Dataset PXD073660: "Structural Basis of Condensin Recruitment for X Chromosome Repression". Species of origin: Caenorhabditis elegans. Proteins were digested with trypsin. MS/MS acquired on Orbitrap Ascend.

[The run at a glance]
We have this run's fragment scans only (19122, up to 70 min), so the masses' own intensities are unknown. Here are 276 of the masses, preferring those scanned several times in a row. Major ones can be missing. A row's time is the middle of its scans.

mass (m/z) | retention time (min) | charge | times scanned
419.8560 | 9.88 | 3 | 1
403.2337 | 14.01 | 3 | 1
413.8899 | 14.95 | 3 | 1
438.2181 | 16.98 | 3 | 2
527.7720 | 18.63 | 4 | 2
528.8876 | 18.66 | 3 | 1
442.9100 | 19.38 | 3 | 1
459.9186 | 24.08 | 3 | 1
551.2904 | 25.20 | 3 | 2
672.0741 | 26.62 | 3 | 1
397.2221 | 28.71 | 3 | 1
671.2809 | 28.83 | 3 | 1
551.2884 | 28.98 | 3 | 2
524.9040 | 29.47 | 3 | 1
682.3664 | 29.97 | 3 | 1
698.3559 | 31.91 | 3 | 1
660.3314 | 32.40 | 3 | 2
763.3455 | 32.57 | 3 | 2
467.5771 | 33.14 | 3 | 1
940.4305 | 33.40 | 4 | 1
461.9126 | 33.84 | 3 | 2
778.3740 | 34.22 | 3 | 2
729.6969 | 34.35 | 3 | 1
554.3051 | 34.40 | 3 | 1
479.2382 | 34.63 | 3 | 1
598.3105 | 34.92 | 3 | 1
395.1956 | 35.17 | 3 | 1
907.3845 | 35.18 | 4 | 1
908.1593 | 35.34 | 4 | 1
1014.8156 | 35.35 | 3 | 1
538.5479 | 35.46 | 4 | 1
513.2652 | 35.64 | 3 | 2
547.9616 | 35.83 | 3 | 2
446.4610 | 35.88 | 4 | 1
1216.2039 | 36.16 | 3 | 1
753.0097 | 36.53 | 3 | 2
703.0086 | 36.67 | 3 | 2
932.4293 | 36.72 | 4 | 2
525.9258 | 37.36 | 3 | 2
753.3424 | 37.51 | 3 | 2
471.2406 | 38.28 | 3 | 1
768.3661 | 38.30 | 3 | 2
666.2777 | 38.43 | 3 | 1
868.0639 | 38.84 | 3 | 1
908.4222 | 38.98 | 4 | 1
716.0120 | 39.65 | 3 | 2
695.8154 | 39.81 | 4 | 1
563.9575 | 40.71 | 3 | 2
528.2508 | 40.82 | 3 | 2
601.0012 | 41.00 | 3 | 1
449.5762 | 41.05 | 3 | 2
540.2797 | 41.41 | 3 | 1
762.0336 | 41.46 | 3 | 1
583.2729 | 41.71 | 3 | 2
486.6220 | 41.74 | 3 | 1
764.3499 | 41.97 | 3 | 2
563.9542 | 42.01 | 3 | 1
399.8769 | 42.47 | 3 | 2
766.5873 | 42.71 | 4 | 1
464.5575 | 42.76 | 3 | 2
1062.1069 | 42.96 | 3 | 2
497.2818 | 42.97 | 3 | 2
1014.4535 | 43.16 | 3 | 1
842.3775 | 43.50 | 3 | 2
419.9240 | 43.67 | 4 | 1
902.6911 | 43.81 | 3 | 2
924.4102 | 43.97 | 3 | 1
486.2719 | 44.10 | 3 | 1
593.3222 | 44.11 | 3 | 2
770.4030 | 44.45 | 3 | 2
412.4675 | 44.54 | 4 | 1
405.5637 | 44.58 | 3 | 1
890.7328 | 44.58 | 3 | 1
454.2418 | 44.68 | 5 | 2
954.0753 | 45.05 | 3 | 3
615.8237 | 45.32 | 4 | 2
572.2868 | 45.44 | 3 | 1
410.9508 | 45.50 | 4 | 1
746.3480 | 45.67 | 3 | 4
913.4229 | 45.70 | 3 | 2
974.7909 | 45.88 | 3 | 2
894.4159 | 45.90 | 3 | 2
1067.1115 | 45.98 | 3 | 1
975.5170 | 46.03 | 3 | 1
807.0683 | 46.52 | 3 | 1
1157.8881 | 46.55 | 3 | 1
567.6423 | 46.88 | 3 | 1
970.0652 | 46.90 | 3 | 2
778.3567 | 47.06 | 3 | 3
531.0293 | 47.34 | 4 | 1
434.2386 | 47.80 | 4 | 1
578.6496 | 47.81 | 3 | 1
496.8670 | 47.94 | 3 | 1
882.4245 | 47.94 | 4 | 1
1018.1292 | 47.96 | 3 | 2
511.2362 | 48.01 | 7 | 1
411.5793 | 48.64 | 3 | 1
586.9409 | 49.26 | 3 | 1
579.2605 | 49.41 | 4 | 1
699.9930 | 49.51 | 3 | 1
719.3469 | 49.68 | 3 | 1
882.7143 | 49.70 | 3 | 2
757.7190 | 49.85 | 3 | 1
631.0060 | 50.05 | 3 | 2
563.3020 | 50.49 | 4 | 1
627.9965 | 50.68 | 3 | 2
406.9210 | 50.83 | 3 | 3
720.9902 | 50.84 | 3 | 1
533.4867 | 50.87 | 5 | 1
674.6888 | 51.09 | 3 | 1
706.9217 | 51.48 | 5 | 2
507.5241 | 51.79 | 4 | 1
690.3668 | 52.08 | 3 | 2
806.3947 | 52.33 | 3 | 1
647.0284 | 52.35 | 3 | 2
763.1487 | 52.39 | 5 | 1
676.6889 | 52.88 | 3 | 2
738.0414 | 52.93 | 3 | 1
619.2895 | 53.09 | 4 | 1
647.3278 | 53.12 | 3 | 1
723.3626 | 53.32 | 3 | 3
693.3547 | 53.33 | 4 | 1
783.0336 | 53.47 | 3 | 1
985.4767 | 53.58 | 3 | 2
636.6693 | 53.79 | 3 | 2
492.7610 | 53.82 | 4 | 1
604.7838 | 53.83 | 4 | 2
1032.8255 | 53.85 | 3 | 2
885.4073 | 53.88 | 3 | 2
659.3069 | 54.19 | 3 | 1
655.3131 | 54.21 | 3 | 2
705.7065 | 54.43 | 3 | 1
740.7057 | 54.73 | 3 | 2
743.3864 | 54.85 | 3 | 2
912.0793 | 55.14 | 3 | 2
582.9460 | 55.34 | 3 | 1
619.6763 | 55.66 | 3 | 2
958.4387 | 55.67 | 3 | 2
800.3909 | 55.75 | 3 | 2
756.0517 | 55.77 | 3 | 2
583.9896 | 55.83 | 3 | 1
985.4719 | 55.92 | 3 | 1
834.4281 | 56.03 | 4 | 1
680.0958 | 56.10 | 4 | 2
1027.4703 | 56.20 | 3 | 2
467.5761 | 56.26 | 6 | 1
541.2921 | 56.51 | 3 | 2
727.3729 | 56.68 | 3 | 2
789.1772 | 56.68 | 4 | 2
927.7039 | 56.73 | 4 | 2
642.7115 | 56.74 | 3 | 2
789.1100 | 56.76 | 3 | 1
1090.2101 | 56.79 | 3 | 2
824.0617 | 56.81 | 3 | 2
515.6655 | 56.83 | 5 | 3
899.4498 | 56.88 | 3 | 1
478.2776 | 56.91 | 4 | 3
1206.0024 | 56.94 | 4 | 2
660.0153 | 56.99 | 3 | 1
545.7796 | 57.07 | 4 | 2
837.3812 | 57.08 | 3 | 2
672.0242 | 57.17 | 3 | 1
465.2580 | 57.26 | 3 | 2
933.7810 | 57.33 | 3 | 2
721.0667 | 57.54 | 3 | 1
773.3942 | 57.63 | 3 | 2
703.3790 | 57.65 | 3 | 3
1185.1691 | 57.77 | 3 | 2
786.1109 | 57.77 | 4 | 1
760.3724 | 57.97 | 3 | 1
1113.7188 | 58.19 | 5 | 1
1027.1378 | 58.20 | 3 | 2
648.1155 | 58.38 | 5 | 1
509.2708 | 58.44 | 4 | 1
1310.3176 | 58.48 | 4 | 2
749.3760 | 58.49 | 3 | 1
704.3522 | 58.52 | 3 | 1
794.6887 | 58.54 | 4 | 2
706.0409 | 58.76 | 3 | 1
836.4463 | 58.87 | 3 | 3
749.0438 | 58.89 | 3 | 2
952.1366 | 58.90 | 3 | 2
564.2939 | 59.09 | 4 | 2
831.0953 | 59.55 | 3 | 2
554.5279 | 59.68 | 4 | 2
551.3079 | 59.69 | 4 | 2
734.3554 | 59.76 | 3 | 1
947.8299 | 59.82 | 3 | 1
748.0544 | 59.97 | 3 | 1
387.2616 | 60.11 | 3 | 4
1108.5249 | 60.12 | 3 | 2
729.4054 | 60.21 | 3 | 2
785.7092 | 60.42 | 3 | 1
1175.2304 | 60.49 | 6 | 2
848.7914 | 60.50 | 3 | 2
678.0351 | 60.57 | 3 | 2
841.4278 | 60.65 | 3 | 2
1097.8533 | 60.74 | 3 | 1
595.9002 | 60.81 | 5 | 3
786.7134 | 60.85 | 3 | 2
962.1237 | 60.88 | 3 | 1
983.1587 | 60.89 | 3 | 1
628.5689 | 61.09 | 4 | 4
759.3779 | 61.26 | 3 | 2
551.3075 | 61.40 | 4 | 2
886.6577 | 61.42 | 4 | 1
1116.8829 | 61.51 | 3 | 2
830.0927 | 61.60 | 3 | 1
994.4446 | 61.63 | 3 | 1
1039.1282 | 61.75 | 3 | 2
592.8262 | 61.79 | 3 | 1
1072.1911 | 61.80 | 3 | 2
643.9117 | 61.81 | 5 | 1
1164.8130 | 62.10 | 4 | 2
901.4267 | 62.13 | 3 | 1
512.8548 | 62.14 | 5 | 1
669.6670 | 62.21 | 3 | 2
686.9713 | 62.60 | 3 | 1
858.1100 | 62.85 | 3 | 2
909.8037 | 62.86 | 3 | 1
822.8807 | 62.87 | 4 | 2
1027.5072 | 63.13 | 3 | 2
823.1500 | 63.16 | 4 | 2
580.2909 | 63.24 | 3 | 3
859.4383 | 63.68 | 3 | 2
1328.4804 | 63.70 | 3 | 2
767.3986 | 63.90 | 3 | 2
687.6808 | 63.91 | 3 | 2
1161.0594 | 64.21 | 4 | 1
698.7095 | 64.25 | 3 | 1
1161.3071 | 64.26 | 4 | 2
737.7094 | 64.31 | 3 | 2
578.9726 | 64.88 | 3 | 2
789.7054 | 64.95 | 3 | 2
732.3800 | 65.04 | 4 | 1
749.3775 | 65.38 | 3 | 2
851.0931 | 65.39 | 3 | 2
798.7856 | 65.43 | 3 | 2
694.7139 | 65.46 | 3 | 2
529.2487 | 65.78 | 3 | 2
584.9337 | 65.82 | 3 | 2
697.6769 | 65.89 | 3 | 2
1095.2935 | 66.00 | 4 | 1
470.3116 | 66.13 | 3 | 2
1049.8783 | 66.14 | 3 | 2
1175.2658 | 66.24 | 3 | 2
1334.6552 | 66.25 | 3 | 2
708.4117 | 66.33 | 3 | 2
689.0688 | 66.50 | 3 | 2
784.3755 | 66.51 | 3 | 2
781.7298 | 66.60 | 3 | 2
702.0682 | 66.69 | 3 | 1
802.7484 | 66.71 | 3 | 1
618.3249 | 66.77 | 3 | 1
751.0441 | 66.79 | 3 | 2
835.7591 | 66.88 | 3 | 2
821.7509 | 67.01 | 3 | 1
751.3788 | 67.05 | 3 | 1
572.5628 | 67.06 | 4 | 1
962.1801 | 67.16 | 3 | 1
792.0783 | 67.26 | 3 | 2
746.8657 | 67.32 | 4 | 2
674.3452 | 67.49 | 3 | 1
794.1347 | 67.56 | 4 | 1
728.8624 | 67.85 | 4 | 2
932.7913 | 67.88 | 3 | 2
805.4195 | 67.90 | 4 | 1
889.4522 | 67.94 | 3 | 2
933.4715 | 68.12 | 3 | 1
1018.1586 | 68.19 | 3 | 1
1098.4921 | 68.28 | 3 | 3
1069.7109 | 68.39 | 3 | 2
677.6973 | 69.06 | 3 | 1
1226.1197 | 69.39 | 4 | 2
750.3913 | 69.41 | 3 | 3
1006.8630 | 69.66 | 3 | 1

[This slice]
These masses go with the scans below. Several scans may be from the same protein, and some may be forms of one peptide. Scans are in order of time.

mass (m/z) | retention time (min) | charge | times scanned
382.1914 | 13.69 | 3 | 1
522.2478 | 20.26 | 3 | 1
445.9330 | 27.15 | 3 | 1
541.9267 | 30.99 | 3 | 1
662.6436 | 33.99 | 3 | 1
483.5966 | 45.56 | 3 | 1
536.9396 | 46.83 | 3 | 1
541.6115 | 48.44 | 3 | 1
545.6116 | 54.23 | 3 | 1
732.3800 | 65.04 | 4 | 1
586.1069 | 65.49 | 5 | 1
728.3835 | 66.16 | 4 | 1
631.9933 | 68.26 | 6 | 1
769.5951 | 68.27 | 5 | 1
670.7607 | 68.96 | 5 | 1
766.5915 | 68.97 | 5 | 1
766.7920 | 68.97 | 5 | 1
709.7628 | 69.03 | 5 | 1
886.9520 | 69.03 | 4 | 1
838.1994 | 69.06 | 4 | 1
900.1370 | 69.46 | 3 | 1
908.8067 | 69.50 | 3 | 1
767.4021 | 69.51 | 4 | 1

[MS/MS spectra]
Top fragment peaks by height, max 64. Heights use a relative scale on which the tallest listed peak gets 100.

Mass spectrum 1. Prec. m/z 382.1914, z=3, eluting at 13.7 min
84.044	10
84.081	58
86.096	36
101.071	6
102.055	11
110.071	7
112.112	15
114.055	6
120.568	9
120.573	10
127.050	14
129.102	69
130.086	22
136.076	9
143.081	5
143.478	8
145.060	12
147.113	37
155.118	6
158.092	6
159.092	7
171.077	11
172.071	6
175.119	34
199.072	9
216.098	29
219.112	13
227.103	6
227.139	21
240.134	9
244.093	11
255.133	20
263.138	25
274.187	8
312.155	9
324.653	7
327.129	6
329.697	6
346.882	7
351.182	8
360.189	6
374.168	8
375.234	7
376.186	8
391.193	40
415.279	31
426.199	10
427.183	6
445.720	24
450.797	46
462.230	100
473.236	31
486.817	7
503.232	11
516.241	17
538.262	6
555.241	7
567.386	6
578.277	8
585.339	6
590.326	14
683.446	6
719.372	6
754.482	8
ID: [Delta:H(2)C(2)]-LDGNEKASER
Conf.: leaning, 80%
Next best: another sequence or form (doubtful, 20%)
From: Condensin complex subunit 1 (dpy-28, Q9U2M1), if the peptide is right
Peak assignments: 84.044 (imm E-H2O), 84.081 (imm K-NH3), 86.096 (imm L/I), 102.055 (imm E), 112.112 (a1+), 158.092 (y1-NH3+), 175.119 (y1+), 227.139 (a2+), 255.133 (b2+), 312.155 (b3+), 351.182 (y6-H2O++), 360.189 (y6++), 374.168 (y3-NH3+), 376.186 (prec-H2O+++), 391.193 (y3+), 426.199 (b4+), 445.720 (y8++), 462.230 (y4+), 503.232 (y9++), 555.241 (b5+), 590.326 (y5+), 719.372 (y6+)

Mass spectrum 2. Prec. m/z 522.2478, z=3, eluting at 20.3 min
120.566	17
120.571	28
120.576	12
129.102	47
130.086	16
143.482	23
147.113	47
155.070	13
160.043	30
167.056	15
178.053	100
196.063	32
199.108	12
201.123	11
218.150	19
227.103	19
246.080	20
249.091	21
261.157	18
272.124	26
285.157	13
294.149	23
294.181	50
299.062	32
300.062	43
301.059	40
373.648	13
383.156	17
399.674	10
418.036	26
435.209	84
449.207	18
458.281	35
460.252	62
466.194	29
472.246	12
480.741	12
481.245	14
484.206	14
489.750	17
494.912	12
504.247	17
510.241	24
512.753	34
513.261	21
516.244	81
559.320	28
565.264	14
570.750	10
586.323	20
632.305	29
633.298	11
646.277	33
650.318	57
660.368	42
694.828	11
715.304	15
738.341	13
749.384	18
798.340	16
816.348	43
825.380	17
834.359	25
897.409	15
ID: ASERDSS[Dehydrated]TVENLM[Oxidation]K
Conf.: doubtful, 20%
Next best: ASERDSST[Dehydrated]VENLM[Oxidation]K (doubtful, 15%); another sequence or form (leaning, 65%)
From: Condensin complex subunit 1 (dpy-28, Q9U2M1), if the peptide is right
Peak assignments (first sequence): 129.102 (y1-H2O+), 130.086 (y1-NH3+), 147.113 (y1+), 294.149 (y2+), 399.674 (b8-H2O++), 449.207 (b9-H2O++), 504.247 (y4-NH3+), 516.244 (prec-H2O+++), 570.750 (b11-H2O++), 586.323 (y5-CH4SO+), 632.305 (y5-H2O+), 633.298 (y5-NH3+), 646.277 (b6+), 650.318 (y5+), 694.828 (y12-H2O++), 715.304 (b7+), 738.341 (y13-H2O++), 749.384 (y6+), 798.340 (b8-H2O+), 816.348 (b8+), 897.409 (b9-H2O+)

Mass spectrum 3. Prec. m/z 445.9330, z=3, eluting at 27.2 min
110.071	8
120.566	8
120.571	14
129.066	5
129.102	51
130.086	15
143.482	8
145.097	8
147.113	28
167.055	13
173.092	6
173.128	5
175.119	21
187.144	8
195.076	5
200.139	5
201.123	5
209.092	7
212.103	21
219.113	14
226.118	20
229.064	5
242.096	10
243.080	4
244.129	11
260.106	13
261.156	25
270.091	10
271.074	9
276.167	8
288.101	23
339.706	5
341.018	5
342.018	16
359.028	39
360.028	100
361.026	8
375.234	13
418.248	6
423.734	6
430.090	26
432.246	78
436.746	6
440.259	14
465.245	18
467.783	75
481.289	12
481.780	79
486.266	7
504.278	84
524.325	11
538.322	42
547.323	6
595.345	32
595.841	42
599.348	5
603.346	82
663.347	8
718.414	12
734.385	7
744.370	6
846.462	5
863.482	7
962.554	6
ID: [Delta:H(2)C(2)]-RRPIEANVINK
Conf.: tentative, 50%
Next best: another sequence or form (tentative, 50%)
From: Condensin complex subunit 1 (dpy-28, Q9U2M1), if the peptide is right
Peak assignments: 129.102 (y1-H2O+), 130.086 (y1-NH3+), 147.113 (y1+), 244.129 (y2-NH3+), 261.156 (y2+), 339.706 (b5++), 423.734 (b7-NH3++), 432.246 (b7++), 440.259 (prec-NH3+++), 481.780 (b8++), 538.322 (b9++), 595.345 (b10++), 595.841 (b10++ M+1), 846.462 (b7-NH3+), 863.482 (b7+), 962.554 (b8+)

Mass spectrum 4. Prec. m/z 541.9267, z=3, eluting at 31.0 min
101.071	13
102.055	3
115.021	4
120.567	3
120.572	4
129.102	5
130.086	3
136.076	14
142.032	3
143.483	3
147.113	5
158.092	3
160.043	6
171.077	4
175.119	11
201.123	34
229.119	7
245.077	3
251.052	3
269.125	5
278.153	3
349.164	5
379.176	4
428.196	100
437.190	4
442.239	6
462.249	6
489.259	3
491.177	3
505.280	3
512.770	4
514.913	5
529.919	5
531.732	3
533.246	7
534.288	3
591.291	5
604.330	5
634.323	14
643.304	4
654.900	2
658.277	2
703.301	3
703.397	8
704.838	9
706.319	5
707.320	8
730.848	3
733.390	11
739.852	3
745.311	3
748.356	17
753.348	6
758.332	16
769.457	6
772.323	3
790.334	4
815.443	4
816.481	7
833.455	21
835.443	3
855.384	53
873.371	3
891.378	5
ID: [Carbamidomethyl]-ASERDSSTVENLMK
Conf.: fairly confident, 85%
Next best: another sequence or form (doubtful, 15%)
From: Condensin complex subunit 1 (dpy-28, Q9U2M1)
Peak assignments: 101.071 (a1+), 102.055 (imm E), 129.102 (y1-H2O+), 130.086 (y1-NH3+), 147.113 (y1+), 278.153 (y2+), 437.190 (b8-H2O++), 505.280 (y4+), 634.323 (y5+), 703.301 (b6+), 704.838 (y12++), 733.390 (y6+), 748.356 (y13++), 772.323 (b7-H2O+), 790.334 (b7+), 873.371 (b8-H2O+), 891.378 (b8+)

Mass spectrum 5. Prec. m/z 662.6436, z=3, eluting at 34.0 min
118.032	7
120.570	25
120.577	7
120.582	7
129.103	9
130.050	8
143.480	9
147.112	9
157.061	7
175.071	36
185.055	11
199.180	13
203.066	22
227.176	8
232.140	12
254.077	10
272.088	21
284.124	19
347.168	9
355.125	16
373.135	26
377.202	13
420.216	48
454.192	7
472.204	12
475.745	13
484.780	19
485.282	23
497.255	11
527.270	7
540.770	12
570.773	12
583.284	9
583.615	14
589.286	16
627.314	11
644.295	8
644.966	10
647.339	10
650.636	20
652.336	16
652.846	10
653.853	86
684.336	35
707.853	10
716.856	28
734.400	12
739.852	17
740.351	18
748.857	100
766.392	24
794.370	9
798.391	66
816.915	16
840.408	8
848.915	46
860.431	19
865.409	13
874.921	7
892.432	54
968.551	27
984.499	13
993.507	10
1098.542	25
ID: DSSTVENLM[Oxidation]KAM[Oxidation]NGVTEK
Conf.: confident, 99%
From: Condensin complex subunit 1 (dpy-28, Q9U2M1)
Peak assignments: 129.103 (y1-H2O+), 147.112 (y1+), 175.071 (a2+), 185.055 (b2-H2O+), 203.066 (b2+), 272.088 (b3-H2O+), 373.135 (b4-H2O+), 377.202 (y3+), 472.204 (b5-H2O+), 497.255 (y9++), 570.773 (y10++), 627.314 (y11++), 647.339 (y6+), 652.336 (y12-CH4SO++), 684.336 (y12++), 716.856 (y13-CH4SO++), 739.852 (y13-H2O++), 740.351 (y13-NH3++), 748.857 (y13++), 766.392 (y14-CH4SO++), 794.370 (y7+), 798.391 (y14++), 816.915 (y15-CH4SO++), 840.408 (y15-NH3++), 848.915 (y15++), 860.431 (y16-CH4SO++), 865.409 (y8+), 892.432 (y16++), 993.507 (y9+)

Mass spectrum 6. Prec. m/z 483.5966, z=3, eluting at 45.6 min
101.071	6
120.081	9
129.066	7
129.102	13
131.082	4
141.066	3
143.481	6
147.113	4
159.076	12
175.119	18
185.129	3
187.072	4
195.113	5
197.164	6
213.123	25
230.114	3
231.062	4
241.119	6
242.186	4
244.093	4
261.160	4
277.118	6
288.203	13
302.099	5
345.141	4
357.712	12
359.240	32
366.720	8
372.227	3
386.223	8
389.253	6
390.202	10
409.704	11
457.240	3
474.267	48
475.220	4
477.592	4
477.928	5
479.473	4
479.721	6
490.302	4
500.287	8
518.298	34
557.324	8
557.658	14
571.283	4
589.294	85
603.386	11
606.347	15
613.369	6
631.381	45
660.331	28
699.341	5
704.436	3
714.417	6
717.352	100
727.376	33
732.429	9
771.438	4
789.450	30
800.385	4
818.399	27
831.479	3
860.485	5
ID: KLFEITGADDAIR
Conf.: confident, 99%
From: Condensin complex subunit 1 (dpy-28, Q9U2M1)
Peak assignments: 101.071 (int(GA-CO)), 120.081 (imm F), 129.066 (int(GA)), 131.082 (int(TG-CO)), 141.066 (int(TG-H2O)), 159.076 (int(TG)), 175.119 (y1+), 185.129 (int(AI)), 187.072 (int(AD)), 230.114 (int(TGA)), 231.062 (int(DD)), 242.186 (b2+), 244.093 (int(GAD)), 261.160 (int(LF)), 277.118 (int(FE)), 288.203 (y2+), 302.099 (int(ADD)), 345.141 (int(TGAD)), 357.712 (b6-H2O++), 359.240 (y3+), 366.720 (b6++), 372.227 (b3-NH3+), 386.223 (b7-H2O++), 389.253 (b3+), 390.202 (int(LFE)), 409.704 (y8++), 457.240 (y4-NH3+), 474.267 (y4+), 477.592 (prec-H2O+++), 477.928 (prec-H2O+++ M+1), 490.302 (a4+), 500.287 (b4-H2O+), 518.298 (b4+), 571.283 (y5-H2O+), 589.294 (y5+), 603.386 (a5+), 613.369 (b5-H2O+), 631.381 (b5+), 660.331 (y6+), 699.341 (y7-H2O+), 704.436 (a6+), 714.417 (b6-H2O+), 717.352 (y7+), 732.429 (b6+), 771.438 (b7-H2O+), 789.450 (b7+), 800.385 (y8-H2O+), 818.399 (y8+), 860.485 (b8+)

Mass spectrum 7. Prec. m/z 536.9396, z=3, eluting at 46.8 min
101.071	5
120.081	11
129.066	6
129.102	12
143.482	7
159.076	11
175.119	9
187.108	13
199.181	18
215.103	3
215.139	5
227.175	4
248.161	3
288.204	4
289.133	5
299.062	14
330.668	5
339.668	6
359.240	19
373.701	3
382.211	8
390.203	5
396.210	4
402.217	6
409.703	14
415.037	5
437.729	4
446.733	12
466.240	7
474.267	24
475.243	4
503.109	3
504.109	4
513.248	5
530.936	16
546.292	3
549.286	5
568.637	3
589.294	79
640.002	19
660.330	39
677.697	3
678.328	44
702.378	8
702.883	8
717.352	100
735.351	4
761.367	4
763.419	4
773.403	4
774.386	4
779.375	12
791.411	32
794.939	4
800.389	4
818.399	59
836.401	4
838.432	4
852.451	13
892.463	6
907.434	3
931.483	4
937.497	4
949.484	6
Against scan 6, the neutral mass is about 160.03 Da heavier. Shared peaks include scan 6's y2+, y3+, y4+, y5+, y6+, y7+, y8+ and y8++. Moved by the same mass: scan 6's b2+ to 402.217 (b3+ here), b3+ to 549.286 (b4+ here), b4+ to 678.328 (b5+ here), b5+ to 791.411 (b6+ here), b6+ to 892.463 (b7+ here).
ID: C[Carbamidomethyl]KLFEITGADDAIR
Conf.: confident, 99%
From: Condensin complex subunit 1 (dpy-28, Q9U2M1)
Peak assignments: 101.071 (int(GA-CO)), 120.081 (imm F), 129.066 (int(GA)), 159.076 (int(TG)), 175.119 (y1+), 215.139 (int(IT)), 288.204 (y2+), 289.133 (b2+), 330.668 (y6++), 339.668 (b5++), 359.240 (y3+), 390.203 (int(LFE)), 396.210 (b6++), 402.217 (b3+), 409.703 (y8++), 437.729 (b7-H2O++), 446.733 (b7++), 474.267 (y4+), 475.243 (b8++), 530.936 (prec-H2O+++), 549.286 (b4+), 589.294 (y5+), 660.330 (y6+), 678.328 (b5+), 717.352 (y7+), 763.419 (a6+), 773.403 (b6-H2O+), 774.386 (b6-NH3+), 791.411 (b6+), 800.389 (y8-H2O+), 818.399 (y8+), 892.463 (b7+), 931.483 (y9+), 949.484 (b8+)

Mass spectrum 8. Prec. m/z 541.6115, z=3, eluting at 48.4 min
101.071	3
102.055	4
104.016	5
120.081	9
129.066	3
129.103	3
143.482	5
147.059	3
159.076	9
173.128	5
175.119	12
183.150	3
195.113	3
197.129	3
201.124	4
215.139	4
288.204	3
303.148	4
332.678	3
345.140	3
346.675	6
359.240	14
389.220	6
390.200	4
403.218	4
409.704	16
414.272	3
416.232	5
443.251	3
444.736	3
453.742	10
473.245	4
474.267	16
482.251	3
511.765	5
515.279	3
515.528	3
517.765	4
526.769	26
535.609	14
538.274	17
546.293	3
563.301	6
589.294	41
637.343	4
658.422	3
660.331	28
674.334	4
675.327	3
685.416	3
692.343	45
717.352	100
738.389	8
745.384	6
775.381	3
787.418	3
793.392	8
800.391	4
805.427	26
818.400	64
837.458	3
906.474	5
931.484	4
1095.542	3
Compared with scan 7, the neutral mass is about 14.02 Da heavier. Recurring here: that scan's y3+, y4+, y5+, y6+, y7+, y8+, y8++ and y9+. Shifted by that mass, divided by the ion's charge: that scan's b2+ to 303.148, b3+ to 416.232, b4+ to 563.301, b5+ to 692.343, b5++ to 346.675.
ID: C[Carbamidomethyl]K[Methyl]LFEITGADDAIR
Conf.: fairly confident, 90%
From: Condensin complex subunit 1 (dpy-28, Q9U2M1)
Peak assignments: 101.071 (int(GA-CO)), 102.055 (imm E), 120.081 (imm F), 129.066 (int(GA)), 159.076 (int(TG)), 175.119 (y1+), 197.129 (int(IT-H2O)), 215.139 (int(IT)), 288.204 (y2+), 303.148 (b2+), 345.140 (int(TGAD)), 346.675 (b5++), 359.240 (y3+), 390.200 (int(LFE)), 403.218 (b6++), 409.704 (y8++), 416.232 (b3+), 444.736 (b7-H2O++), 453.742 (b7++), 473.245 (b8-H2O++), 474.267 (y4+), 482.251 (b8++), 517.765 (b9++), 535.609 (prec-H2O+++), 563.301 (b4+), 589.294 (y5+), 660.331 (y6+), 674.334 (b5-H2O+), 692.343 (b5+), 717.352 (y7+), 787.418 (b6-H2O+), 800.391 (y8-H2O+), 805.427 (b6+), 818.400 (y8+), 906.474 (b7+), 931.484 (y9+)

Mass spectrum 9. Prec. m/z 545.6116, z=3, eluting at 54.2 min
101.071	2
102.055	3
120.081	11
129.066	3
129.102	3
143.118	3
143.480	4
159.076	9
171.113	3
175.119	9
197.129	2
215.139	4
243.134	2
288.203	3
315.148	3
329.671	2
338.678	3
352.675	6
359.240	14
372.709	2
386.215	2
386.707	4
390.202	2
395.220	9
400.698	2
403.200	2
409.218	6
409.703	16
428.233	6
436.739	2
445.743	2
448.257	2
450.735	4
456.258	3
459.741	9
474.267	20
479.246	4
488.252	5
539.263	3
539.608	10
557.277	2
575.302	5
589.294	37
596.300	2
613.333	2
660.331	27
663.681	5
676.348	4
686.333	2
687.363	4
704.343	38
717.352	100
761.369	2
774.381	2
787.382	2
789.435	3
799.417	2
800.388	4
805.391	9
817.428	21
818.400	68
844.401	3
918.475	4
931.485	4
Against scan 7, the neutral mass is about 26.02 Da heavier. Recurring here: that scan's y3+, y4+, y5+, y6+, y7+, y8+, y8++ and y9+. Shifted by that mass, divided by the ion's charge: that scan's b2+ to 315.148, b3+ to 428.233, b4+ to 575.302, b5+ to 704.343, b5++ to 352.675.
ID: [Delta:H(2)C(2)]-C[Carbamidomethyl]KLFEITGADDAIR
Conf.: fairly confident, 90%
From: Condensin complex subunit 1 (dpy-28, Q9U2M1)
Peak assignments: 101.071 (int(GA-CO)), 102.055 (imm E), 120.081 (imm F), 129.066 (int(GA)), 159.076 (int(TG)), 175.119 (y1+), 197.129 (int(IT-H2O)), 215.139 (int(IT)), 243.134 (int(EI)), 288.203 (y2+), 315.148 (b2+), 352.675 (b5++), 359.240 (y3+), 390.202 (int(LFE)), 403.200 (y11+++), 409.218 (b6++), 409.703 (y8++), 428.233 (b3+), 450.735 (b7-H2O++), 456.258 (y4-H2O+), 459.741 (b7++), 474.267 (y4+), 479.246 (b8-H2O++), 488.252 (b8++), 539.608 (prec-H2O+++), 575.302 (b4+), 589.294 (y5+), 660.331 (y6+), 676.348 (a5+), 686.333 (b5-H2O+), 704.343 (b5+), 717.352 (y7+), 789.435 (a6+), 799.417 (b6-H2O+), 817.428 (b6+), 818.400 (y8+), 918.475 (b7+), 931.485 (y9+)

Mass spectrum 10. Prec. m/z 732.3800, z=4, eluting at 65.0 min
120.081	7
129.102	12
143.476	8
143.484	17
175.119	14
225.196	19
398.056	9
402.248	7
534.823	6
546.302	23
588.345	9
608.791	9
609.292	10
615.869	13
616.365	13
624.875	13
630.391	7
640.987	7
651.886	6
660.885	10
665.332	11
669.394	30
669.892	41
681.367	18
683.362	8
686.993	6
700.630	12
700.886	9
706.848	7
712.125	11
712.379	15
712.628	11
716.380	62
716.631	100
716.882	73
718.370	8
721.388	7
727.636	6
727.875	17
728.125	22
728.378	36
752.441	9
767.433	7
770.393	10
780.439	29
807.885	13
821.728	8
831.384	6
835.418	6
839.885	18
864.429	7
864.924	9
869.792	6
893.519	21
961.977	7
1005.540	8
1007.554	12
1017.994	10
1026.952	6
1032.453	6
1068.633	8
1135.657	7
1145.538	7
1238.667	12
ID: RPIEANVINKLWM[Dioxidation]IALDM[Oxidation]SHGINSR
Conf.: tentative, 50%
Next best: RPIEANVINKLW[Dioxidation]MIALDM[Oxidation]SHGINSR (tentative, 40%)
From: Condensin complex subunit 1 (dpy-28, Q9U2M1)
Peak assignments (first sequence): 175.119 (y1+), 546.302 (y5+), 608.791 (y11++), 609.292 (y11++ M+1), 615.869 (b11-H2O++), 616.365 (b11-NH3++), 624.875 (b11++), 665.332 (y12++), 681.367 (b6+), 683.362 (y6+), 716.380 (prec-CH4SO++++), 716.631 (prec-CH4SO++++ M+1), 716.882 (prec-CH4SO++++ M+2), 727.875 (prec-H2O++++), 728.125 (prec-NH3++++), 728.378 (prec-NH3++++ M+1), 752.441 (a7+), 770.393 (y7+), 780.439 (b7+), 807.885 (y14-CH4SO++), 839.885 (y14++), 893.519 (b8+), 1005.540 (b17++), 1007.554 (b9+), 1032.453 (y9+), 1135.657 (b10+), 1145.538 (y10+)

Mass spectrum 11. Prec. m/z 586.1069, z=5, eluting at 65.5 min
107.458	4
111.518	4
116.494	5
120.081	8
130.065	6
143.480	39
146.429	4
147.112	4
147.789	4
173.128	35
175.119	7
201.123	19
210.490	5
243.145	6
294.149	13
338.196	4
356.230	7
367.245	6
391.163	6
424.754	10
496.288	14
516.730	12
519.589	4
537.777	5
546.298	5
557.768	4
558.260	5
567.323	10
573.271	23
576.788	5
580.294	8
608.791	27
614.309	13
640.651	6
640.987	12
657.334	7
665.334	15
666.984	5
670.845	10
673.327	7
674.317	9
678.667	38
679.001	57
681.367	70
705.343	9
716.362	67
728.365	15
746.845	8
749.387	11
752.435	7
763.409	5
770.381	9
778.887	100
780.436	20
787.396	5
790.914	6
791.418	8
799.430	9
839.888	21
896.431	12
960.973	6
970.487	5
ID: RPIEANVINKLWM[Dioxidation]IALDM[Oxidation]SHGINSR
Conf.: leaning, 75%
Next best: RPIEANVINKLW[Dioxidation]MIALDM[Oxidation]SHGINSR (doubtful, 15%)
From: Condensin complex subunit 1 (dpy-28, Q9U2M1)
Peak assignments (first sequence): 175.119 (y1+), 243.145 (int(NK)), 356.230 (int(INK)), 367.245 (b3+), 496.288 (b4+), 516.730 (y9++), 546.298 (y5+), 567.323 (b5+), 573.271 (y10++), 576.788 (y11-CH4SO++), 608.791 (y11++), 640.651 (y16+++), 640.987 (y16+++ M+1), 665.334 (y12++), 678.667 (y17+++), 679.001 (y17+++ M+1), 681.367 (b6+), 716.362 (y18+++), 746.845 (y13++), 749.387 (y19+++), 763.409 (b7-NH3+), 780.436 (b7+), 787.396 (y20+++), 790.914 (b13-NH3++), 791.418 (b13-NH3++ M+1), 799.430 (b13++), 839.888 (y14++), 896.431 (y15++)

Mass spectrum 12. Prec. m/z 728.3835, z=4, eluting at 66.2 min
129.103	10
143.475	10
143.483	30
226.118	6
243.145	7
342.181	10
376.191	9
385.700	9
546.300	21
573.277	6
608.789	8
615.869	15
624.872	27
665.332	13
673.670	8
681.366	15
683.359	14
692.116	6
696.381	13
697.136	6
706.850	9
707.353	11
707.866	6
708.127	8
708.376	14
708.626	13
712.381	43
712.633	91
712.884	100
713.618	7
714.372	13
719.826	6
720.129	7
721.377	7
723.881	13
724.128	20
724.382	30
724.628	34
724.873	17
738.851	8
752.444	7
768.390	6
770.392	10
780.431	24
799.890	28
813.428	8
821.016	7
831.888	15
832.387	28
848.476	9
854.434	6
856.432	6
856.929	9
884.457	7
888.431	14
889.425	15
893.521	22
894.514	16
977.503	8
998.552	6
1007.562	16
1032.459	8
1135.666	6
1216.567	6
ID: RPIEANVINKLWM[Oxidation]IALDM[Oxidation]SHGINSR
Conf.: confident, 99%
From: Condensin complex subunit 1 (dpy-28, Q9U2M1)
Peak assignments: 342.181 (y6++), 376.191 (y3+), 385.700 (y7++), 546.300 (y5+), 573.277 (y10++), 608.789 (y11++), 615.869 (b11-H2O++), 624.872 (b11++), 665.332 (y12++), 681.366 (b6+), 683.359 (y6+), 706.850 (y13-CH4SO++), 707.353 (y13-CH4SO++ M+1), 712.381 (prec-CH4SO++++), 712.633 (prec-CH4SO++++ M+1), 712.884 (prec-CH4SO++++ M+2), 714.372 (b18+++), 723.881 (prec-H2O++++), 724.128 (prec-NH3++++), 724.382 (prec-NH3++++ M+1), 724.628 (prec-NH3++++ M+2), 724.873 (prec-NH3++++ M+3), 738.851 (y13++), 752.444 (a7+), 770.392 (y7+), 780.431 (b7+), 799.890 (y14-CH4SO++), 831.888 (y14++), 832.387 (y14++ M+1), 856.432 (y15-CH4SO++), 856.929 (y15-CH4SO++ M+1), 888.431 (y15++), 893.521 (b8+), 1007.562 (b9+), 1032.459 (y9+), 1135.666 (b10+), 1216.567 (y11+)

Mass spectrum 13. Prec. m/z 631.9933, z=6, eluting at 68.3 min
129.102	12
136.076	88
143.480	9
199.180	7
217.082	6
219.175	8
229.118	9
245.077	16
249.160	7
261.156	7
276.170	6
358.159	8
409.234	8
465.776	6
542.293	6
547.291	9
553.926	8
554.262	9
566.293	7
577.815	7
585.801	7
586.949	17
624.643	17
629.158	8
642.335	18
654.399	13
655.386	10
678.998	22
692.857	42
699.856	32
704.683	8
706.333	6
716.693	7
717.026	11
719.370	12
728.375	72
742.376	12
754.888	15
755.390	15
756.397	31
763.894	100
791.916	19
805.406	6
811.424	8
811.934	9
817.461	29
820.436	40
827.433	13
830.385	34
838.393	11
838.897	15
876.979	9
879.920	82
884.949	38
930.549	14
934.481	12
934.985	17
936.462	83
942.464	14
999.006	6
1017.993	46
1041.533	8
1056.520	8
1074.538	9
ID: AM[Oxidation]NGVTEKDRPSVEEVIYLLAATELVHVDSDKNK
Conf.: fairly confident, 90%
From: Condensin complex subunit 1 (dpy-28, Q9U2M1)
Peak assignments: 129.102 (y1-H2O+), 136.076 (imm Y), 229.118 (int(VE)), 261.156 (y2+), 358.159 (int(VEE)), 547.291 (y15+++), 553.926 (b15+++), 554.262 (b15+++ M+1), 577.815 (y10++), 586.949 (b16+++), 624.643 (b17+++), 629.158 (prec-NH3^6), 642.335 (y11++), 678.998 (b18+++), 692.857 (y12++), 706.333 (y6+), 716.693 (b19+++), 717.026 (b19+++ M+1), 719.370 (y13-H2O++), 728.375 (y13++), 754.888 (y14-H2O++), 755.390 (y14-H2O++ M+1), 763.894 (y14++), 805.406 (y7+), 811.424 (y15-H2O++), 811.934 (y15-H2O++ M+1), 820.436 (y15++), 830.385 (b15++), 876.979 (y16++), 879.920 (b16++), 936.462 (b17++), 942.464 (y8+), 1017.993 (b18++), 1041.533 (y9+), 1074.538 (b19++)

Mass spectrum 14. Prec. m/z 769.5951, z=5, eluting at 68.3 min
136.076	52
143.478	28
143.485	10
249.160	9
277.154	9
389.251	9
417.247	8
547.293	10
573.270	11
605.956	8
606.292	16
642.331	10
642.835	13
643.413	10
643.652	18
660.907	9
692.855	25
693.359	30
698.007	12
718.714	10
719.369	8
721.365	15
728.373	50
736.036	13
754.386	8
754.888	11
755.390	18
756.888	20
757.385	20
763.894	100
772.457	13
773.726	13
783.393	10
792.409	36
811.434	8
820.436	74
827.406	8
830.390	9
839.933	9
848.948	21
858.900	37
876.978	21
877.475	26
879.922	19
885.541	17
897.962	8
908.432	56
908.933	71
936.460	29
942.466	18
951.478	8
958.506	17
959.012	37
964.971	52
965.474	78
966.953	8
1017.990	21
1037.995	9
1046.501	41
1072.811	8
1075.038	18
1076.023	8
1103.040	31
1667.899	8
ID: no reliable match

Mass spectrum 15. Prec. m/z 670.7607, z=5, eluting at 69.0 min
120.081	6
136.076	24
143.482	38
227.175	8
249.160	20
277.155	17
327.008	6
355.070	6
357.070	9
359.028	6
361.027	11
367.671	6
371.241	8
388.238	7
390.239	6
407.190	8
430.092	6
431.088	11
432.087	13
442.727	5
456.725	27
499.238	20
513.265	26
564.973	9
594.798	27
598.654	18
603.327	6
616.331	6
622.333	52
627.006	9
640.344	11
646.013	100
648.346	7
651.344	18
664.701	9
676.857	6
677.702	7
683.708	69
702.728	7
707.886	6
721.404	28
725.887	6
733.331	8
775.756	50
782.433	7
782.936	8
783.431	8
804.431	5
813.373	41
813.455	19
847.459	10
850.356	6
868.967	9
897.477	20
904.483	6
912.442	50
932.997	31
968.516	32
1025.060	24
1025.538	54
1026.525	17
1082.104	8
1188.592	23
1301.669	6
ID: DRPSVEEVIYLLAATELVHVDSDKNK[Carbamidomethyl]VPR
Conf.: doubtful, 10%
Next best: DRPSVEEVIYLLAATELVHVDSDK[Carbamidomethyl]NKVPR (doubtful, 10%); DRPSVEEVIYLLAATELVH[Carbamidomethyl]VDSDKNKVPR (doubtful, 10%); another sequence or form (leaning, 70%)
From: Condensin complex subunit 1 (dpy-28, Q9U2M1), if the peptide is right
Peak assignments (first sequence): 136.076 (imm Y), 227.175 (int(LL)), 249.160 (int(IY-CO)), 277.155 (int(IY)), 371.241 (y3+), 390.239 (int(IYL)), 407.190 (b7++), 456.725 (b8++), 513.265 (b9++), 564.973 (y14+++), 594.798 (b10++), 598.654 (y15+++), 622.333 (y16+++), 646.013 (y17+++), 651.344 (b11++), 683.708 (y18+++), 707.886 (b12++), 721.404 (y19+++), 725.887 (y12++), 775.756 (y20+++), 782.433 (y13++), 782.936 (y13++ M+1), 813.373 (b7+), 813.455 (y21+++), 897.477 (y15++), 912.442 (b8+), 932.997 (y16++), 968.516 (y17++), 1025.060 (y18++), 1188.592 (b10+), 1301.669 (b11+)

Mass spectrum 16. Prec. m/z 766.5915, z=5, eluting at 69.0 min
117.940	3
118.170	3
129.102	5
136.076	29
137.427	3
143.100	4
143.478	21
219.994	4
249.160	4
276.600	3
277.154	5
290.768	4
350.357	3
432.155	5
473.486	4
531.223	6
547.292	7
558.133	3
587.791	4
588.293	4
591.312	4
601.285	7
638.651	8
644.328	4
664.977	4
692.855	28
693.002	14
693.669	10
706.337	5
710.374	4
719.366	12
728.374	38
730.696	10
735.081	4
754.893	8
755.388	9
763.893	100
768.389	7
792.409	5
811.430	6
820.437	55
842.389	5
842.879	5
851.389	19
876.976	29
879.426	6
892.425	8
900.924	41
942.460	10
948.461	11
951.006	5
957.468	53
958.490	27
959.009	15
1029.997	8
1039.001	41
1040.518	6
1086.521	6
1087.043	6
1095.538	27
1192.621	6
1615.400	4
ID: [Acetyl]-AM[Oxidation]NGVTEKDRPSVEEVIYLLAATELVHVDSDKNK
Conf.: doubtful, 35%
Next best: another sequence or form (leaning, 65%)
From: Condensin complex subunit 1 (dpy-28, Q9U2M1), if the peptide is right
Peak assignments: 129.102 (y1-H2O+), 136.076 (imm Y), 249.160 (int(IY-CO)), 277.154 (int(IY)), 432.155 (b4+), 531.223 (b5+), 547.292 (y15+++), 591.312 (y5+), 638.651 (b17+++), 692.855 (y12++), 693.002 (b18+++), 706.337 (y6+), 719.366 (y13-H2O++), 728.374 (y13++), 730.696 (b19+++), 754.893 (y14-H2O++), 755.388 (y14-NH3++), 763.893 (y14++), 768.389 (b20+++), 811.430 (y15-H2O++), 820.437 (y15++), 842.389 (b15-H2O++), 842.879 (b15-NH3++), 851.389 (b15++), 876.976 (y16++), 900.924 (b16++), 942.460 (y8+), 948.461 (b17-H2O++), 957.468 (b17++), 1029.997 (b18-H2O++), 1039.001 (b18++), 1095.538 (b19++)

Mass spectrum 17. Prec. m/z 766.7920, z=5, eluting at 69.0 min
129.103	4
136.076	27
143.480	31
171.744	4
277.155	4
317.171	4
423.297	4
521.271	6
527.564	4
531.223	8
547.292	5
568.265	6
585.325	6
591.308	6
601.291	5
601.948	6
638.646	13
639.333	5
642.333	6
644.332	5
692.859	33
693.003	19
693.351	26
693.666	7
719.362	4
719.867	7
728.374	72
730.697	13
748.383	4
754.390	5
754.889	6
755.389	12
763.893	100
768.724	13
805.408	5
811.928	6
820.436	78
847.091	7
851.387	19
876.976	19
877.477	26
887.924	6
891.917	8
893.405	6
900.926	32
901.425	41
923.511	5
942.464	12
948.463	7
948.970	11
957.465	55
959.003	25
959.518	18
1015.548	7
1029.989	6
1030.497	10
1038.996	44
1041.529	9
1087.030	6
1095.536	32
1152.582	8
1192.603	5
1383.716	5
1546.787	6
ID: AM[Oxidation]NGVTEK[Carbamyl]DRPSVEEVIYLLAATELVHVDSDKNK
Conf.: doubtful, 35%
Next best: another sequence or form (leaning, 65%)
From: Condensin complex subunit 1 (dpy-28, Q9U2M1), if the peptide is right
Peak assignments: 129.103 (y1-H2O+), 136.076 (imm Y), 277.155 (int(IY)), 521.271 (y9++), 547.292 (y15+++), 568.265 (b15+++), 591.308 (y5+), 601.291 (b16+++), 639.333 (y17+++), 642.333 (y11++), 692.859 (y12++), 719.362 (y13-H2O++), 719.867 (y13-NH3++), 728.374 (y13++), 754.889 (y14-H2O++), 755.389 (y14-NH3++), 763.893 (y14++), 768.724 (b20+++), 805.408 (y7+), 811.928 (y15-NH3++), 820.436 (y15++), 876.976 (y16++), 877.477 (y16++ M+1), 901.425 (b16++), 942.464 (y8+), 948.970 (b17-H2O++), 1030.497 (b18-H2O++), 1041.529 (y9+), 1087.030 (b19-H2O++), 1152.582 (b20++)

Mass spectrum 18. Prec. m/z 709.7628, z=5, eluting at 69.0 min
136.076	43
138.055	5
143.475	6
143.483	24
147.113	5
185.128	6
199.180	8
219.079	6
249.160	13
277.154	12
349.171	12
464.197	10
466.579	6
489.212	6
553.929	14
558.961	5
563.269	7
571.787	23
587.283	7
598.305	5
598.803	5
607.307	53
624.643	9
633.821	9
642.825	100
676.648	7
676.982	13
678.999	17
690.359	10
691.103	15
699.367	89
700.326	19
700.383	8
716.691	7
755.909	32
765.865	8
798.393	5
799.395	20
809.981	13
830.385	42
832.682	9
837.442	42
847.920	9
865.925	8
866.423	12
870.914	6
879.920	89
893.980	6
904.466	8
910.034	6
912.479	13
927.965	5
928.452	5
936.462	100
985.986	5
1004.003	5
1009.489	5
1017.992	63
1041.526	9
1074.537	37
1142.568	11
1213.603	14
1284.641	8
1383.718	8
Relative to scan 13, the neutral mass is about 242.14 Da lighter. The peaks in common include scan 13's b15+++, b16++, b17++, b17+++, b18++, b18+++, b19++ and b19+++. Moved by the same mass, divided by the ion's charge: that scan's y6+ to 464.197 (y4+ here), y7+ to 563.269 (y5+ here), y8+ to 700.326 (y6+ here), y9+ to 799.395 (y7+ here), y12++ to 571.787 (y10++ here).
ID: AM[Oxidation]NGVTEKDRPSVEEVIYLLAATELVHVDSDK
Conf.: confident, 99%
From: Condensin complex subunit 1 (dpy-28, Q9U2M1)
Peak assignments: 136.076 (imm Y), 147.113 (y1+), 185.128 (int(LA)), 219.079 (b2+), 249.160 (int(IY-CO)), 277.154 (int(IY)), 349.171 (y3+), 464.197 (y4+), 466.579 (y13+++), 489.212 (b5+), 553.929 (b15+++), 563.269 (y5+), 571.787 (y10++), 598.305 (y11-H2O++), 598.803 (y11-H2O++ M+1), 607.307 (y11++), 624.643 (b17+++), 633.821 (y12-H2O++), 642.825 (y12++), 678.999 (b18+++), 690.359 (y13-H2O++), 699.367 (y13++), 700.326 (y6+), 716.691 (b19+++), 755.909 (y14++), 765.865 (b14++), 799.395 (y7+), 830.385 (b15++), 837.442 (y15++), 870.914 (b16-H2O++), 879.920 (b16++), 893.980 (y16++), 912.479 (y8+), 936.462 (b17++), 1009.489 (b18-NH3++), 1017.992 (b18++), 1041.526 (y9+), 1074.537 (b19++), 1142.568 (y10+), 1213.603 (y11+), 1284.641 (y12+)

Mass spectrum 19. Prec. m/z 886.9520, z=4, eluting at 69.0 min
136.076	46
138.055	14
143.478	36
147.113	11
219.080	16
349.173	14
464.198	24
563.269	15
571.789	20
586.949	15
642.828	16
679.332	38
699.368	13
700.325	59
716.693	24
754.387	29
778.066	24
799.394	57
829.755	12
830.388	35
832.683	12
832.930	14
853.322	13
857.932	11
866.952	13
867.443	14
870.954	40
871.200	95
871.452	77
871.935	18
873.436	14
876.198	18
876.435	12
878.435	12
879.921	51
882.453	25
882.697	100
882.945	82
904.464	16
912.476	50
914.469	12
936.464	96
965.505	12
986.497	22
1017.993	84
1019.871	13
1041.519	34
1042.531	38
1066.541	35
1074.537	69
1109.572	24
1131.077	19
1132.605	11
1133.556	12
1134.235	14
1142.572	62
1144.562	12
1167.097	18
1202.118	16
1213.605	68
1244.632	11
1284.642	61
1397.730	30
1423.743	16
The same neutral mass as scan 18, at another charge and at about the same time. Recurring here: that scan's y8+, y9+, y10+, y10++, y11+, y12+, y12++ and y13++.
ID: AM[Oxidation]NGVTEKDRPSVEEVIYLLAATELVHVDSDK
Conf.: confident, 99%
From: Condensin complex subunit 1 (dpy-28, Q9U2M1)
Peak assignments: 136.076 (imm Y), 147.113 (y1+), 219.080 (b2+), 349.173 (y3+), 464.198 (y4+), 563.269 (y5+), 571.789 (y10++), 586.949 (b16+++), 642.828 (y12++), 699.368 (y13++), 700.325 (y6+), 716.693 (b19+++), 754.387 (b20+++), 778.066 (b21+++), 799.394 (y7+), 830.388 (b15++), 870.954 (prec-CH4SO++++), 871.200 (prec-CH4SO++++ M+1), 871.452 (prec-CH4SO++++ M+2), 878.435 (b24+++), 879.921 (b16++), 882.453 (prec-H2O++++), 882.697 (prec-NH3++++), 882.945 (prec-NH3++++ M+1), 912.476 (y8+), 936.464 (b17++), 1017.993 (b18++), 1041.519 (y9+), 1042.531 (y9+ M+1), 1074.537 (b19++), 1109.572 (y30+++), 1131.077 (b20++), 1133.556 (b31+++), 1142.572 (y10+), 1202.118 (b22++), 1213.605 (y11+), 1284.642 (y12+), 1397.730 (y13+)

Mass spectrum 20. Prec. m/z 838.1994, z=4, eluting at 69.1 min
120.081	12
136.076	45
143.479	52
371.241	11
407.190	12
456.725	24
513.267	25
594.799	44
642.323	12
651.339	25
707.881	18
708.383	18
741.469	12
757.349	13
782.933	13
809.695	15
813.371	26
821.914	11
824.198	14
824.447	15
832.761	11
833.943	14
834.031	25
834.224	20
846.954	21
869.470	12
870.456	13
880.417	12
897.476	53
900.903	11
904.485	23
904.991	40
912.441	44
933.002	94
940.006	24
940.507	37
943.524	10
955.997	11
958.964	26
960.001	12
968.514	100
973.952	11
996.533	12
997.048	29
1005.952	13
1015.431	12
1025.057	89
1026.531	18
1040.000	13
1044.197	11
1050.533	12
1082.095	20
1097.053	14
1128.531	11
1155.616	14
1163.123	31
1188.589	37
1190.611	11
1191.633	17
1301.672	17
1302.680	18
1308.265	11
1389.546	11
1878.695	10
ID: DRPSVEEVIYLLAATELVH[Carbamidomethyl]VDSDKNKVPR
Conf.: doubtful, 20%
Next best: DRPSVEEVIYLLAATELVHVD[Carbamidomethyl]SDKNKVPR (doubtful, 10%); DRPSVEEVIYLLAATE[Carbamidomethyl]LVHVDSDKNKVPR (doubtful, 10%); another sequence or form (tentative, 60%)
From: Condensin complex subunit 1 (dpy-28, Q9U2M1), if the peptide is right
Peak assignments (first sequence): 136.076 (imm Y), 371.241 (y3+), 407.190 (b7++), 456.725 (b8++), 513.267 (b9++), 594.799 (b10++), 651.339 (b11++), 707.881 (b12++), 708.383 (b12++ M+1), 741.469 (y6+), 813.371 (b7+), 833.943 (prec-NH3++++), 846.954 (y14++), 897.476 (y15++), 912.441 (b8+), 933.002 (y16++), 943.524 (y8+), 960.001 (y17-NH3++), 968.514 (y17++), 1025.057 (y18++), 1163.123 (y20++), 1188.589 (b10+), 1301.672 (b11+), 1302.680 (b11+ M+1)

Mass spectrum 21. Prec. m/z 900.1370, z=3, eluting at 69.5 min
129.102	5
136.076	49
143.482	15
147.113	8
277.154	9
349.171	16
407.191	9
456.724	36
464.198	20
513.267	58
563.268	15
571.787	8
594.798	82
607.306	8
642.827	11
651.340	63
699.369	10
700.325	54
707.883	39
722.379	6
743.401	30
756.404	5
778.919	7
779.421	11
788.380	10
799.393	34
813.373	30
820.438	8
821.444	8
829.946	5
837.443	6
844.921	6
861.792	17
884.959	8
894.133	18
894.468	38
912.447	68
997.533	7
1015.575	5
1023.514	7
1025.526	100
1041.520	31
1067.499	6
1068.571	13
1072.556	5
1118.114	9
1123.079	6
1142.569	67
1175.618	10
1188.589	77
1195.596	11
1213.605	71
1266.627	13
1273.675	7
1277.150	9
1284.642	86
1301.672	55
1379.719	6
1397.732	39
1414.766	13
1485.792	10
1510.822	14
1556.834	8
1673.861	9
Against scan 18, the neutral mass is about 846.39 Da lighter. Shared peaks include scan 18's y10+, y10++, y11+, y11++, y12+, y12++, y13++ and y15++. Moved by the same mass, divided by the ion's charge: scan 18's b15++ to 407.191 (b7++ here), b16++ to 456.724 (b8++ here), b17++ to 513.267 (b9++ here), b18++ to 594.798 (b10++ here), b19++ to 651.340 (b11++ here).
ID: DRPSVEEVIYLLAATELVHVDSDK
Conf.: confident, 99%
From: Condensin complex subunit 1 (dpy-28, Q9U2M1)
Peak assignments: 129.102 (y1-H2O+), 136.076 (imm Y), 147.113 (y1+), 277.154 (int(IY)), 349.171 (y3+), 407.191 (b7++), 456.724 (b8++), 464.198 (y4+), 513.267 (b9++), 563.268 (y5+), 571.787 (y10++), 594.798 (b10++), 607.306 (y11++), 642.827 (y12++), 651.340 (b11++), 699.369 (y13++), 700.325 (y6+), 707.883 (b12++), 743.401 (b13++), 778.919 (b14++), 779.421 (b14++ M+1), 799.393 (y7+), 813.373 (b7+), 820.438 (b15-H2O++), 837.443 (y15++), 861.792 (y23+++), 884.959 (b16-H2O++), 894.133 (prec-H2O+++), 894.468 (prec-NH3+++), 912.447 (b8+), 997.533 (a9+), 1023.514 (y9-H2O+), 1025.526 (b9+), 1041.520 (y9+), 1068.571 (b19++), 1072.556 (y19++), 1118.114 (b20++), 1142.569 (y10+), 1175.618 (b21++), 1188.589 (b10+), 1195.596 (y11-H2O+), 1213.605 (y11+), 1266.627 (y12-H2O+), 1273.675 (a11+), 1284.642 (y12+), 1301.672 (b11+), 1379.719 (y13-H2O+), 1397.732 (y13+), 1414.766 (b12+), 1485.792 (b13+), 1510.822 (y14+), 1556.834 (b14+), 1673.861 (y15+)

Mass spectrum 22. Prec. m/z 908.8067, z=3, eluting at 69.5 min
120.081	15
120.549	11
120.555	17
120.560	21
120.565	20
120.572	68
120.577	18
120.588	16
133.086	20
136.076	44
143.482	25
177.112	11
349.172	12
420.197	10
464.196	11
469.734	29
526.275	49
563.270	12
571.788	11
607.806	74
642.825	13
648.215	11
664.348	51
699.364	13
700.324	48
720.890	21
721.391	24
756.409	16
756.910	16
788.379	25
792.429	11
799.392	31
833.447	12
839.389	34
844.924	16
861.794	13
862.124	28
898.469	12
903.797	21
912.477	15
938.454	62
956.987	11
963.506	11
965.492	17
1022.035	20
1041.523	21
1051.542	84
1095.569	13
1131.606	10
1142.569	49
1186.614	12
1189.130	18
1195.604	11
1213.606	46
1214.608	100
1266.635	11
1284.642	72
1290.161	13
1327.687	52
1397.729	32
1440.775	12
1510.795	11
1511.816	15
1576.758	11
ID: no reliable match

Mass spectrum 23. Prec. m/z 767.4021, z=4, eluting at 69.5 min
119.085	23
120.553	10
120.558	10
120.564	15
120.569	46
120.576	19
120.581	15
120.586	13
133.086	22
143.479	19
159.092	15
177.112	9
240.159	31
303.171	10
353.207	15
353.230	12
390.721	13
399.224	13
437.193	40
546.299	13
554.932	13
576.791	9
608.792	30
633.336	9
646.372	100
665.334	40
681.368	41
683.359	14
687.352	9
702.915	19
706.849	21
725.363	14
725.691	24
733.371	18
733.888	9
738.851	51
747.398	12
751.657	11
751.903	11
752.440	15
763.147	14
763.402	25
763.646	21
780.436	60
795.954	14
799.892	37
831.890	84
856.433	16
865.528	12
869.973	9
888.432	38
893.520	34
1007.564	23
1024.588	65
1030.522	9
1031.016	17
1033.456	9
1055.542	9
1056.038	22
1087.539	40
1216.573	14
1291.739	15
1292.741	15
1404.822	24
Against scan 12, this peptide measures about 156.07 Da heavier. The peaks in common include that scan's y5+, y6+, y11+, y11++, y12++, y13++, y14++ and y15++.
ID: RRPIEANVINKLWM[Oxidation]IALDM[Oxidation]SHGINSR
Conf.: fairly confident, 90%
From: Condensin complex subunit 1 (dpy-28, Q9U2M1)
Peak assignments: 159.092 (imm W), 353.207 (b6-H2O++), 546.299 (y5+), 554.932 (y14+++), 576.791 (y11-CH4SO++), 608.792 (y11++), 633.336 (y12-CH4SO++), 665.334 (y12++), 683.359 (y6+), 706.849 (y13-CH4SO++), 738.851 (y13++), 763.147 (prec-NH3++++), 763.402 (prec-NH3++++ M+1), 763.646 (prec-NH3++++ M+2), 795.954 (b13++), 799.892 (y14-CH4SO++), 831.890 (y14++), 856.433 (y15-CH4SO++), 888.432 (y15++), 1216.573 (y11+)

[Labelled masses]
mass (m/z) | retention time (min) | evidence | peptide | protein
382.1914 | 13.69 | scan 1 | [Delta:H(2)C(2)]-LDGNEKASER (uncertain) | dpy-28, if the peptide is right
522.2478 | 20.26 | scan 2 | ASERDSS[Dehydrated]TVENLM[Oxidation]K (only a guess) | dpy-28, if the peptide is right
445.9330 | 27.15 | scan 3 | [Delta:H(2)C(2)]-RRPIEANVINK (only a guess) | dpy-28, if the peptide is right
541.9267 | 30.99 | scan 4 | [Carbamidomethyl]-ASERDSSTVENLMK | dpy-28
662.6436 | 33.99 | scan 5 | DSSTVENLM[Oxidation]KAM[Oxidation]NGVTEK | dpy-28
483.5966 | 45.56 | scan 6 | KLFEITGADDAIR | dpy-28
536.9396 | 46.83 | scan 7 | C[Carbamidomethyl]KLFEITGADDAIR | dpy-28
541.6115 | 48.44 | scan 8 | C[Carbamidomethyl]K[Methyl]LFEITGADDAIR | dpy-28
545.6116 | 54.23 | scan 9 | [Delta:H(2)C(2)]-C[Carbamidomethyl]KLFEITGADDAIR | dpy-28
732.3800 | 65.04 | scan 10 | RPIEANVINKLWM[Dioxidation]IALDM[Oxidation]SHGINSR (site uncertain) | dpy-28
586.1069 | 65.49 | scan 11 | RPIEANVINKLWM[Dioxidation]IALDM[Oxidation]SHGINSR (site uncertain) | dpy-28
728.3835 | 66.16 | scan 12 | RPIEANVINKLWM[Oxidation]IALDM[Oxidation]SHGINSR | dpy-28
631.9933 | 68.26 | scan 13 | AM[Oxidation]NGVTEKDRPSVEEVIYLLAATELVHVDSDKNK | dpy-28
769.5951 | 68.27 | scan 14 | unlabelled | -
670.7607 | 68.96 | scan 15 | DRPSVEEVIYLLAATELVHVDSDKNK[Carbamidomethyl]VPR (only a guess) | dpy-28, if the peptide is right
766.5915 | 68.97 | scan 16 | [Acetyl]-AM[Oxidation]NGVTEKDRPSVEEVIYLLAATELVHVDSDKNK (only a guess) | dpy-28, if the peptide is right
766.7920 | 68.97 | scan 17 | AM[Oxidation]NGVTEK[Carbamyl]DRPSVEEVIYLLAATELVHVDSDKNK (only a guess) | dpy-28, if the peptide is right
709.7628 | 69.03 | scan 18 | AM[Oxidation]NGVTEKDRPSVEEVIYLLAATELVHVDSDK | dpy-28
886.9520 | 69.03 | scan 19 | AM[Oxidation]NGVTEKDRPSVEEVIYLLAATELVHVDSDK | dpy-28
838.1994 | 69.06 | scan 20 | DRPSVEEVIYLLAATELVH[Carbamidomethyl]VDSDKNKVPR (only a guess) | dpy-28, if the peptide is right
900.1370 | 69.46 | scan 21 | DRPSVEEVIYLLAATELVHVDSDK | dpy-28
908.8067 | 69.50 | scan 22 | unlabelled | -
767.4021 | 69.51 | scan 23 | RRPIEANVINKLWM[Oxidation]IALDM[Oxidation]SHGINSR | dpy-28

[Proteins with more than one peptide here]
- Scans 4, 5, 6, 7, 8, 9, 10, 11, 12, 13, 18, 19, 21 and 23: 9 peptides of Condensin complex subunit 1 (dpy-28, Q9U2M1). These scans cover residues 726-739, 774-821 and 826-851 of its 1499 residues. Scans 1, 2, 3, 15, 16, 17 and 20 may belong here too.